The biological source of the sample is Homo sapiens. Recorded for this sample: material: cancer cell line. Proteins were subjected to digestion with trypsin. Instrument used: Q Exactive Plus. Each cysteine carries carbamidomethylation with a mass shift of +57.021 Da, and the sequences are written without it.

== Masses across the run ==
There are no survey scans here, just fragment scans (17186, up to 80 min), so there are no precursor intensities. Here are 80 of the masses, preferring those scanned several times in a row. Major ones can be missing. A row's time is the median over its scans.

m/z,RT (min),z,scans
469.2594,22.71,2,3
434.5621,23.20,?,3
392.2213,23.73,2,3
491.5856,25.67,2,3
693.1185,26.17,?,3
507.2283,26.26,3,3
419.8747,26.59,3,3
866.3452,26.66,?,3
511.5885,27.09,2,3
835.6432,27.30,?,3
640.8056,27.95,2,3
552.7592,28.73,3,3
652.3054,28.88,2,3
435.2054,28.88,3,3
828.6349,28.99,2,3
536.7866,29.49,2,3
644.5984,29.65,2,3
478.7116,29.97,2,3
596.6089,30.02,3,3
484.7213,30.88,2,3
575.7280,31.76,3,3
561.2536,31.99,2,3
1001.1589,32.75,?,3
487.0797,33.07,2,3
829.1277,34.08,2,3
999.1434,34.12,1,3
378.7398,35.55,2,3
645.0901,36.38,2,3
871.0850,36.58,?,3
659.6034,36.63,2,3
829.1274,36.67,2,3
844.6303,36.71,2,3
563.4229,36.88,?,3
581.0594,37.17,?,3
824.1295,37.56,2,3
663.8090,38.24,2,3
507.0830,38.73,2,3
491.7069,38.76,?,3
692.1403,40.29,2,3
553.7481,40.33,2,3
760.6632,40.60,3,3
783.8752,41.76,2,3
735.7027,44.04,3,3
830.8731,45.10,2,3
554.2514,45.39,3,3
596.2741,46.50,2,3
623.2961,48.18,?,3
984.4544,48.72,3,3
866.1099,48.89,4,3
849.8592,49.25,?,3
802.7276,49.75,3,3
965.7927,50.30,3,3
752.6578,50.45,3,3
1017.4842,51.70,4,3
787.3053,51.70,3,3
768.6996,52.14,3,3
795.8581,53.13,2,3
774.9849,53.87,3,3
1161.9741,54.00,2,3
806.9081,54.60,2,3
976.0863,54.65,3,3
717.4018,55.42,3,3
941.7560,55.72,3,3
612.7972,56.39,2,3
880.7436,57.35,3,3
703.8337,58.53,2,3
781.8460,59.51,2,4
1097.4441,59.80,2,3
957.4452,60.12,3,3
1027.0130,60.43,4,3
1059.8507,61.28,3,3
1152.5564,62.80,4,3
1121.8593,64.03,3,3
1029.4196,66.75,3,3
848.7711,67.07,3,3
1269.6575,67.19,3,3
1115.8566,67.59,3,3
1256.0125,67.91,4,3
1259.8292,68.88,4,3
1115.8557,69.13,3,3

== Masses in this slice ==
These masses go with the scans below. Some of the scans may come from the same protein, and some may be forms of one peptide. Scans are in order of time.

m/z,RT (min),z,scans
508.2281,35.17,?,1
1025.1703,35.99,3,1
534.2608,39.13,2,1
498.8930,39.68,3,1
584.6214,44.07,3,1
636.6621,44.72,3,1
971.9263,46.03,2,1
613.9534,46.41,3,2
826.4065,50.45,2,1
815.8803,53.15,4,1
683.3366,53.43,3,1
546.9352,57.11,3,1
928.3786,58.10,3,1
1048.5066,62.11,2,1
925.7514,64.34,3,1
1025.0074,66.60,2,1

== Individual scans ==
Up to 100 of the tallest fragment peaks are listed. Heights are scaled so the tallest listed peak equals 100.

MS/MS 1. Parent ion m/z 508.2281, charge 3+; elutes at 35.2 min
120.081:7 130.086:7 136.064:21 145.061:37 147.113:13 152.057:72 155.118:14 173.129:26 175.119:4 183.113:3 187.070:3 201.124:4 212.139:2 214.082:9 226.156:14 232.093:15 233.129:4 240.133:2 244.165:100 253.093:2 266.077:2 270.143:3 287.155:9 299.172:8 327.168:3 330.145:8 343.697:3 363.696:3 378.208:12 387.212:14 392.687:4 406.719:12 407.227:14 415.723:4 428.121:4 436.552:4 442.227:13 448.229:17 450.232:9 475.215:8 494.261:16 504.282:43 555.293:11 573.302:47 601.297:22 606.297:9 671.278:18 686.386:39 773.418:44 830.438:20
Best candidate: KSLPM[Oxidation]LSS[Phospho]GLT[Phospho]GR
How sure: tentative, 55%
Other candidates: KSLPM[Oxidation]LS[Phospho]SGLT[Phospho]GR (doubtful, 5%)
Localization is not certain.
Protein: Bromo adjacent homology domain-containing 1 protein (BAHD1, Q8TBE0), if the peptide is right
Ion assignments under the best match: b(5)+ = 573.302, b(7)+ = 773.418, b(6)+ = 686.386, b(7)++ = 387.212, b(7)-H2O++ = 378.208, b(5)-H2O+ = 555.293, b(9)-H3PO4++ = 450.232, b(5)++ = 287.155, y(1)+ = 175.119, b(6)++ = 343.697

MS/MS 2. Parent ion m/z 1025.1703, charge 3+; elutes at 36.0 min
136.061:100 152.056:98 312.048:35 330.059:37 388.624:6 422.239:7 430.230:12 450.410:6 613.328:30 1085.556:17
Best candidate: KAEAAAAPTVAPGPAQPGHVS[Phospho]PTPATTSPGEK
How sure: tentative, 50%
Protein: Numb-like protein (NUMBL, Q9Y6R0), if the peptide is right
Ion assignments: b(7)+ = 613.328, y(11)+ = 1085.556, y(4)+ = 430.230

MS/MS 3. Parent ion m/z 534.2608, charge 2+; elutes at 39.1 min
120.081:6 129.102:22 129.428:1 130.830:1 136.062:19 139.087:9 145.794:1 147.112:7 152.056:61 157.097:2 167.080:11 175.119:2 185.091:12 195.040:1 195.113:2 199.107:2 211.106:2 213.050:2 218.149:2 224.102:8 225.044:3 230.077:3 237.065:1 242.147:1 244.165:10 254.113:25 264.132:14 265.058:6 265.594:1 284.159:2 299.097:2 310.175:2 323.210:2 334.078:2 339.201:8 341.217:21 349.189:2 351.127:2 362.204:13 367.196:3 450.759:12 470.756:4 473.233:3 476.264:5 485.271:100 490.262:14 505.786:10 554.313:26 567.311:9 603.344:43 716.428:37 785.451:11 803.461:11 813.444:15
Best candidate: S[Phospho]PSLLQSGAK
How sure: confident, 99%
Protein: Myb-binding protein 1A (MYBBP1A, Q9BQG0)
Ion assignments: precursor-H3PO4++ = 485.271, y(6)+ = 603.344, y(7)+ = 716.428, b(3)-H3PO4+ = 254.113, y(1)-H2O+ = 129.102, y(5)+ = 490.262, y(4)+ = 362.204, y(9)++ = 450.759, internal PS = 185.091, b(2)-H3PO4+ = 167.080, y(8)+ = 803.461, y(8)-H2O+ = 785.451, y(1)+ = 147.112, b(2)+ = 265.058, b(4)-H3PO4+ = 367.196, y(5)-NH3+ = 473.233, b(3)-H2O+ = 334.078, internal PS-CO = 157.097, y(2)+ = 218.149, a(2)+ = 237.065, internal LQ = 242.147

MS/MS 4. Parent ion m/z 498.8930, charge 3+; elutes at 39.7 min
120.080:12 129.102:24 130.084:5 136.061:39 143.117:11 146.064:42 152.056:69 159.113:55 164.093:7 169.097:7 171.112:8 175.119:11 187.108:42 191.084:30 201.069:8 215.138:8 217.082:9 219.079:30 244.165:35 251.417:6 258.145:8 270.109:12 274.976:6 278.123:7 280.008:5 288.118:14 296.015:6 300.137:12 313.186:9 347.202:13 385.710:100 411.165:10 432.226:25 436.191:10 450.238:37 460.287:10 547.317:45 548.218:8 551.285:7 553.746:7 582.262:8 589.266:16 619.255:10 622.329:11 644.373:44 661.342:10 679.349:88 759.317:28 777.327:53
Best candidate: MSVADTLGTAHS[Phospho]PK
How sure: confident, 99%
Protein: Probable E3 ubiquitin-protein ligase IRF2BPL (IRF2BPL, Q9H1B7)
Ion assignments: y(7)-H3PO4+ = 679.349, y(7)+ = 777.327, y(2)+ = 244.165, a(2)+ = 191.084, b(2)+ = 219.079, y(7)-H2O+ = 759.317, y(1)-H2O+ = 129.102, y(11)++ = 589.266, internal ADT = 288.118, b(3)-H2O+ = 300.137, internal ADT-H2O = 270.109, y(6)-H3PO4+ = 622.329, y(3)+ = 411.165, y(5)+ = 619.255, y(3)-H3PO4+ = 313.186, b(2)-H2O+ = 201.069, y(4)+ = 548.218, internal SVA = 258.145, y(10)++ = 553.746, y(1)-NH3+ = 130.084

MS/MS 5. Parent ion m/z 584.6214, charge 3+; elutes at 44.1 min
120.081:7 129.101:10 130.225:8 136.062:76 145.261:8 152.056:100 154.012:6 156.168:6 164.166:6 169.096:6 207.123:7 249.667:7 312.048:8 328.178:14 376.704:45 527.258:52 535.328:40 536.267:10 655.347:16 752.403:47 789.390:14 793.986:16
Best candidate: APS[Phospho]APPGTGALPPAAPSGR
How sure: tentative, 40%
Other candidates: APSAPPGT[Phospho]GALPPAAPSGR (doubtful, 20%)
Localization is not certain.
Protein: Probable E3 ubiquitin-protein ligase IRF2BPL (IRF2BPL, Q9H1B7), if the peptide is right
Ion assignments under the best match: y(8)+ = 752.403, y(8)++ = 376.704, y(7)+ = 655.347, y(7)++ = 328.178, b(10)-H3PO4+ = 789.390, b(2)+ = 169.096

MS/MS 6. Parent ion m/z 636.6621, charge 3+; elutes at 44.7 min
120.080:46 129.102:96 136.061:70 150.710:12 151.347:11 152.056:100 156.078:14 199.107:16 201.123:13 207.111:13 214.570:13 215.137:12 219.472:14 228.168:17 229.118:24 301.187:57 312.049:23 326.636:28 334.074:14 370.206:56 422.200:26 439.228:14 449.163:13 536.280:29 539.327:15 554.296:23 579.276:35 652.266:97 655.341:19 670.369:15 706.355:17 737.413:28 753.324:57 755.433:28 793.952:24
Best candidate: VKLESPTVSTLTPSS[Phospho]PGK
How sure: fairly confident, 85%
Other candidates: VKLESPTVSTLTPS[Phospho]SPGK (doubtful, 5%)
Localization is not certain.
Protein: Pyrroline-5-carboxylate reductase 2 (PYCR2, Q96C36)
Ion assignments under the best match: y(6)+ = 652.266, y(1)-H2O+ = 129.102, y(3)+ = 301.187, y(7)+ = 753.324, y(4)-H3PO4+ = 370.206, b(7)-H2O+ = 737.413, y(6)++ = 326.636, b(7)+ = 755.433, y(6)-H3PO4+ = 554.296, y(7)-H3PO4+ = 655.341, b(2)+ = 228.168, b(5)-H2O+ = 539.327

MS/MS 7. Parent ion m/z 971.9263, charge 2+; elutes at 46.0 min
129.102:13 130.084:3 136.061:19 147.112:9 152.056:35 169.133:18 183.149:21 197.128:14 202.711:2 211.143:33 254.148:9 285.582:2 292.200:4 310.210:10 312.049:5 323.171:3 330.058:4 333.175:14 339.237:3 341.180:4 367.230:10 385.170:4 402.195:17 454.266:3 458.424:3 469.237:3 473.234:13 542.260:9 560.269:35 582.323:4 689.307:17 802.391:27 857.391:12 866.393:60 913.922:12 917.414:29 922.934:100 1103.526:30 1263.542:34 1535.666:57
Best candidate: LPVGSQCSVDLESAS[Phospho]GEK
How sure: fairly confident, 95%
Protein: Tenascin (TNC, P24821)
Ion assignments: precursor-H3PO4++ = 922.934, y(17)-H3PO4++ = 866.393, y(15)-H3PO4+ = 1535.666, y(6)-H3PO4+ = 560.269, y(12)-H3PO4+ = 1263.542, b(2)+ = 211.143, y(11)-H3PO4+ = 1103.526, y(9)-H3PO4+ = 917.414, y(8)-H3PO4+ = 802.391, a(2)+ = 183.149, internal PV-CO = 169.133, y(7)-H3PO4+ = 689.307, y(4)-H3PO4+ = 402.195, y(3)+ = 333.175, internal PV = 197.128, y(5)-H3PO4+ = 473.234, y(1)-H2O+ = 129.102, b(3)+ = 310.210, b(4)+ = 367.230, internal PVG = 254.148, y(1)+ = 147.112, b(6)+ = 582.323, internal PVGS = 341.180, b(3)-H2O+ = 292.200, internal PVGSQ = 469.237, b(5)+ = 454.266, a(4)+ = 339.237

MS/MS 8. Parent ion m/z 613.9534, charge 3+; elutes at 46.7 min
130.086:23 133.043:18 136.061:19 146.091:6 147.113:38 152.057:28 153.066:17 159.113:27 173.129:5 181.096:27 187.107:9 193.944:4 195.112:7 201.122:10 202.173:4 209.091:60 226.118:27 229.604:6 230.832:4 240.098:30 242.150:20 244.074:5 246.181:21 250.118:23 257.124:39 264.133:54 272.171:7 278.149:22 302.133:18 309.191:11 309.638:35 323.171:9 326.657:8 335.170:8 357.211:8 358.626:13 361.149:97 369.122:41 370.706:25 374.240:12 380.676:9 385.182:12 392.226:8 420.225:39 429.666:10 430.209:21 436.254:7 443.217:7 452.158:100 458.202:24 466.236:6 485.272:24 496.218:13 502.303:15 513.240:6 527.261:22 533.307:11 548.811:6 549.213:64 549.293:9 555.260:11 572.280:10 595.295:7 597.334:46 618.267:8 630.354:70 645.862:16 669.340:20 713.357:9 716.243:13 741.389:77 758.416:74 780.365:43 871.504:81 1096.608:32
Best candidate: [Gln->pyro-Glu]-QPCT[Phospho]PPPQLQQQQVK
How sure: confident, 99%
Protein: Cornifin-B (SPRR1B, P22528)
Ion assignments: b(4)-H3PO4+ = 452.158, y(7)+ = 871.504, y(6)-NH3+ = 741.389, y(6)+ = 758.416, y(5)+ = 630.354, b(5)-H3PO4+ = 549.213, b(2)+ = 209.091, y(10)++ = 597.334, b(3)+ = 369.122, internal PPPQ = 420.225, internal QQ = 257.124, y(1)+ = 147.113, y(9)+ = 1096.608, a(2)+ = 181.096, internal PQ = 226.118, y(4)-NH3+ = 485.272, y(1)-NH3+ = 130.086, y(2)+ = 246.181, internal QL = 242.150, imm C(cam) = 133.043, y(11)++ = 645.862, y(4)+ = 502.303, internal QQQ = 385.182, y(3)+ = 374.240, internal PPPQL = 533.307, internal PPQ = 323.171, y(3)-NH3+ = 357.211, internal PP = 195.112, y(7)++ = 436.254, y(9)++ = 548.811, internal QQQQ = 513.240

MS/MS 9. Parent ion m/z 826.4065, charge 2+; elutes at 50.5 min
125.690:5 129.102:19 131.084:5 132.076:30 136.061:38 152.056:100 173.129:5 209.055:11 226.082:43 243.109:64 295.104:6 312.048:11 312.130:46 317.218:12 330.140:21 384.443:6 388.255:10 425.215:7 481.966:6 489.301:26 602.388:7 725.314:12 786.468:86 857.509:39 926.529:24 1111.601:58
Best candidate: NQSLGQS[Phospho]APSLTAGLK
How sure: confident, 99%
Protein: Microtubule-associated serine/threonine-protein kinase 2 (MAST2, Q6P0Q8)
Ion assignments: y(8)+ = 786.468, b(2)+ = 243.109, y(12)-H3PO4+ = 1111.601, b(3)-H2O+ = 312.130, b(2)-NH3+ = 226.082, y(9)+ = 857.509, y(5)+ = 489.301, y(10)-H3PO4+ = 926.529, b(3)+ = 330.140, y(1)-H2O+ = 129.102, y(3)+ = 317.218, y(4)+ = 388.255, b(4)-H2O+ = 425.215, y(6)+ = 602.388

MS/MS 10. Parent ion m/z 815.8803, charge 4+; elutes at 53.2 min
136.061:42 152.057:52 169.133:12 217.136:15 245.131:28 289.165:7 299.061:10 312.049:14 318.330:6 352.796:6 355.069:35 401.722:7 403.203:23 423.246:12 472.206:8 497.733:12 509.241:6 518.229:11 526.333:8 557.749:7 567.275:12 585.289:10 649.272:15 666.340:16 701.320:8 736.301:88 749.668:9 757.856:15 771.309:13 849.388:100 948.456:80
Best candidate: KVLYDAELS[Phospho]QMQTHVSDTSVVLSMDNNR
How sure: doubtful, 20%
Other candidates: KVLYDAELSQMQTHVS[Phospho]DTSVVLSMDNNR (doubtful, 20%); KVLY[Phospho]DAELSQMQTHVSDTSVVLSMDNNR (doubtful, 15%); KVLYDAELSQMQTHVSDTS[Phospho]VVLSMDNNR (doubtful, 10%)
Localization is not certain.
Protein: Keratin, type II cytoskeletal 4 (KRT4, P19013) (or a close relative), a common contaminant, if the peptide is right
Ion assignments under the best match: y(7)+ = 849.388, y(6)+ = 736.301, y(8)+ = 948.456, y(3)+ = 403.203, y(5)+ = 649.272, y(4)+ = 518.229, y(2)+ = 289.165

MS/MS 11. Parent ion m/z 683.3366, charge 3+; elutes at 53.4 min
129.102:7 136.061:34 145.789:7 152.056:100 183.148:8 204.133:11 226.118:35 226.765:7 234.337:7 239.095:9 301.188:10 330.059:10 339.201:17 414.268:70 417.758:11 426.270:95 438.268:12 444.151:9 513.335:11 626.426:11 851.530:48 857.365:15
Best candidate: KATNES[Phospho]EDEIPQLVPIGK
How sure: leaning, 70%
Other candidates: KAT[Phospho]NESEDEIPQLVPIGK (doubtful, 20%)
Localization is not certain.
Protein: Ribosomal L1 domain-containing protein 1 (RSL1D1, O76021)
Ion assignments under the best match: y(8)++ = 426.270, y(4)+ = 414.268, y(8)+ = 851.530, internal PQ = 226.118, internal IPQ = 339.201, b(8)-H3PO4+ = 857.365, internal PQLV = 438.268, y(2)+ = 204.133, y(5)+ = 513.335, y(6)+ = 626.426, y(8)-NH3++ = 417.758, b(3)+ = 301.188, y(1)-H2O+ = 129.102

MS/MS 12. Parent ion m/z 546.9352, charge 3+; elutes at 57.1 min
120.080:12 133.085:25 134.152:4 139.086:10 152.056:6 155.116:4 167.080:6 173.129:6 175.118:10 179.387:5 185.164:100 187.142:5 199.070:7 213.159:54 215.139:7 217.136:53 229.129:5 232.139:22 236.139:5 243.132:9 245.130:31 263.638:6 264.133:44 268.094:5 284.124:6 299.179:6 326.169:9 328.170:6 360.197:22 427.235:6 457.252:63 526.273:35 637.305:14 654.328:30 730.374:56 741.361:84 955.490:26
Best candidate: LVMLETLSQS[Phospho]PQGR
How sure: fairly confident, 90%
Protein: Poly(rC)-binding protein 1 (PCBP1, Q15365)
Ion assignments: a(2)+ = 185.164, y(7)-H3PO4+ = 741.361, y(4)+ = 457.252, b(2)+ = 213.159, internal ML-CO = 217.136, y(5)-H3PO4+ = 526.273, internal ML = 245.130, y(6)-H3PO4+ = 654.328, y(9)-H3PO4+ = 955.490, y(2)+ = 232.139, y(3)+ = 360.197, y(1)+ = 175.118, internal LE = 243.132, internal TL = 215.139, y(5)-H3PO4++ = 263.638, y(4)++ = 229.129, internal TL-CO = 187.142

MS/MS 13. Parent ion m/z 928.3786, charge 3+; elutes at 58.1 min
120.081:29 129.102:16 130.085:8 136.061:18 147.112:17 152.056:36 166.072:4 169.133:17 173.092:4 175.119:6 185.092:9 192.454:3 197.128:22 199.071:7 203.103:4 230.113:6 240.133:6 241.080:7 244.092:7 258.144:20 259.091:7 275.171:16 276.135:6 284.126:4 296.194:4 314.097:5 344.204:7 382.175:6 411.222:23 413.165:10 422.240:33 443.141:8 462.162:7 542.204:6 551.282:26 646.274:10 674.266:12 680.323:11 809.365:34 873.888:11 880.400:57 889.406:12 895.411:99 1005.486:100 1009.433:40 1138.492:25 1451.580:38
Best candidate: TTQSMQDFPVVDS[Phospho]EEEAEEEFQK
How sure: fairly confident, 95%
Protein: Tuftelin-interacting protein 11 (TFIP11, Q9UBB9)
Ion assignments: y(7)+ = 880.400, y(8)+ = 1009.433, y(12)-H3PO4+ = 1451.580, y(6)+ = 809.365, y(3)+ = 422.240, imm F = 120.081, y(4)+ = 551.282, y(9)+ = 1138.492, internal PVVD = 411.222, internal PV = 197.128, y(2)-NH3+ = 258.144, internal PV-CO = 169.133, y(1)+ = 147.112, y(1)-H2O+ = 129.102, y(2)+ = 275.171, y(5)+ = 680.323, y(15)-H3PO4++ = 873.888, b(2)-H2O+ = 185.092, y(1)-NH3+ = 130.085, internal QD = 244.092, internal EE = 259.091, internal SMQD = 462.162, internal EE-H2O = 241.080, internal TQ = 230.113, internal FQ = 276.135, internal PVV = 296.194, b(2)+ = 203.103

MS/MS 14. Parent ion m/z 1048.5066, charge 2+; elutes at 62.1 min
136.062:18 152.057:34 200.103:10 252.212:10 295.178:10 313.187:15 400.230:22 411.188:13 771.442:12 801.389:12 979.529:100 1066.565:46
Best candidate: QALDYVELSPLTQAS[Phospho]PQR
How sure: leaning, 80%
Other candidates: QALDYVELSPLT[Phospho]QASPQR (doubtful, 10%)
Localization is not certain.
Protein: TRIO and F-actin-binding protein (TRIOBP, Q9H2D6)
Ion assignments under the best match: y(9)-H3PO4+ = 979.529, y(10)-H3PO4+ = 1066.565, y(3)+ = 400.230, b(3)+ = 313.187, b(4)-NH3+ = 411.188, b(7)-H2O+ = 801.389, b(2)+ = 200.103, b(3)-H2O+ = 295.178

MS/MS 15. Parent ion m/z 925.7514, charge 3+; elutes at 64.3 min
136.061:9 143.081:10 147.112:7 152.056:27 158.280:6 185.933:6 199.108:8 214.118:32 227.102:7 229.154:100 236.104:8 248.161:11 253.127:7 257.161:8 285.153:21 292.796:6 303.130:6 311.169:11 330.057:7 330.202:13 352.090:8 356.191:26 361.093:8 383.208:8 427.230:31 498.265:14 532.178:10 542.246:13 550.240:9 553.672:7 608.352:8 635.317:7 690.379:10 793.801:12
Best candidate: AAAAAAAATM[Oxidation]ALAAPSS[Phospho]PTPES[Phospho]PTMLTK
How sure: tentative, 45%
Other candidates: AAAAAAAATM[Oxidation]ALAAPSSPT[Phospho]PES[Phospho]PTMLTK (doubtful, 15%); AAAAAAAATM[Oxidation]ALAAPS[Phospho]SPTPES[Phospho]PTMLTK (doubtful, 10%); AAAAAAAAT[Phospho]M[Oxidation]ALAAPSSPTPES[Phospho]PTMLTK (doubtful, 5%)
Localization is not certain.
Protein: Inner centromere protein (INCENP, Q9NQS7), if the peptide is right
Ion assignments under the best match: b(3)+ = 214.118, b(6)+ = 427.230, b(5)+ = 356.191, b(4)+ = 285.153, b(7)+ = 498.265, y(9)++ = 542.246, y(2)+ = 248.161, b(2)+ = 143.081, y(6)+ = 690.379, internal PSS[Phospho] = 352.090, a(4)+ = 257.161, y(1)+ = 147.112

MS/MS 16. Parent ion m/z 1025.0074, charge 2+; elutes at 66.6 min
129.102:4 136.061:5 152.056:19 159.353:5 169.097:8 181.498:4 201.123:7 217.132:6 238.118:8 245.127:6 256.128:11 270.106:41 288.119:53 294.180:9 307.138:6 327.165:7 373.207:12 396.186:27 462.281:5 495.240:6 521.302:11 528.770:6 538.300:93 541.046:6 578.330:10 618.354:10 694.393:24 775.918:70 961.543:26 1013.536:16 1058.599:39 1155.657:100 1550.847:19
Best candidate: ATDIPASAS[Phospho]PPPVAGVPFFK
How sure: tentative, 60%
Other candidates: ATDIPAS[Phospho]ASPPPVAGVPFFK (doubtful, 30%)
Localization is not certain.
Protein: Zinc finger protein 687 (ZNF687, Q8N1G0)
Ion assignments under the best match: y(11)+ = 1155.657, y(4)+ = 538.300, y(16)-H3PO4++ = 775.918, b(3)+ = 288.119, b(3)-H2O+ = 270.106, y(10)+ = 1058.599, y(9)+ = 961.543, y(6)+ = 694.393, y(16)-H3PO4+ = 1550.847, internal PAS = 256.128, y(11)++ = 578.330, y(2)+ = 294.180, internal PAS-H2O = 238.118, internal PA = 169.097, internal PASA = 327.165, internal PF = 245.127, internal PF-CO = 217.132, y(1)-H2O+ = 129.102

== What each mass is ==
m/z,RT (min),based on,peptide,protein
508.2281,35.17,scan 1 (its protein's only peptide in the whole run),KSLPM[Oxidation]LSS[Phospho]GLT[Phospho]GR (uncertain),"BAHD1, if the peptide is right (rests on one peptide)"
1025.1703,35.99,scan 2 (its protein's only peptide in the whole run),KAEAAAAPTVAPGPAQPGHVS[Phospho]PTPATTSPGEK (uncertain),"NUMBL, if the peptide is right (rests on one peptide)"
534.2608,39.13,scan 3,S[Phospho]PSLLQSGAK,MYBBP1A
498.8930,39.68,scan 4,MSVADTLGTAHS[Phospho]PK,IRF2BPL
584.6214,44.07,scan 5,APS[Phospho]APPGTGALPPAAPSGR (only a guess),"IRF2BPL, if the peptide is right"
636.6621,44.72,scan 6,VKLESPTVSTLTPSS[Phospho]PGK (site uncertain),PYCR2
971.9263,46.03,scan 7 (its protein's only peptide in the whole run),LPVGSQCSVDLESAS[Phospho]GEK,TNC (rests on one peptide)
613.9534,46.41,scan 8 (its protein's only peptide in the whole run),[Gln->pyro-Glu]-QPCT[Phospho]PPPQLQQQQVK,SPRR1B (rests on one peptide)
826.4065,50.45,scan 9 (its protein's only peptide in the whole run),NQSLGQS[Phospho]APSLTAGLK,MAST2 (rests on one peptide)
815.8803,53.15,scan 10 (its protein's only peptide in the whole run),KVLYDAELS[Phospho]QMQTHVSDTSVVLSMDNNR (only a guess),"KRT4 (or a close relative), a contaminant, if the peptide is right (rests on one peptide)"
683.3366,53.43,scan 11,KATNES[Phospho]EDEIPQLVPIGK (site uncertain),RSL1D1
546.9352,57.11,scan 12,LVMLETLSQS[Phospho]PQGR,PCBP1
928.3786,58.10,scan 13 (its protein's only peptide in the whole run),TTQSMQDFPVVDS[Phospho]EEEAEEEFQK,TFIP11 (rests on one peptide)
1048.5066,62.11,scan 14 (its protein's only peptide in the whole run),QALDYVELSPLTQAS[Phospho]PQR (site uncertain),TRIOBP (rests on one peptide)
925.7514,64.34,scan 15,AAAAAAAATM[Oxidation]ALAAPSS[Phospho]PTPES[Phospho]PTMLTK (only a guess),"INCENP, if the peptide is right"
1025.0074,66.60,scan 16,ATDIPASAS[Phospho]PPPVAGVPFFK (site uncertain),ZNF687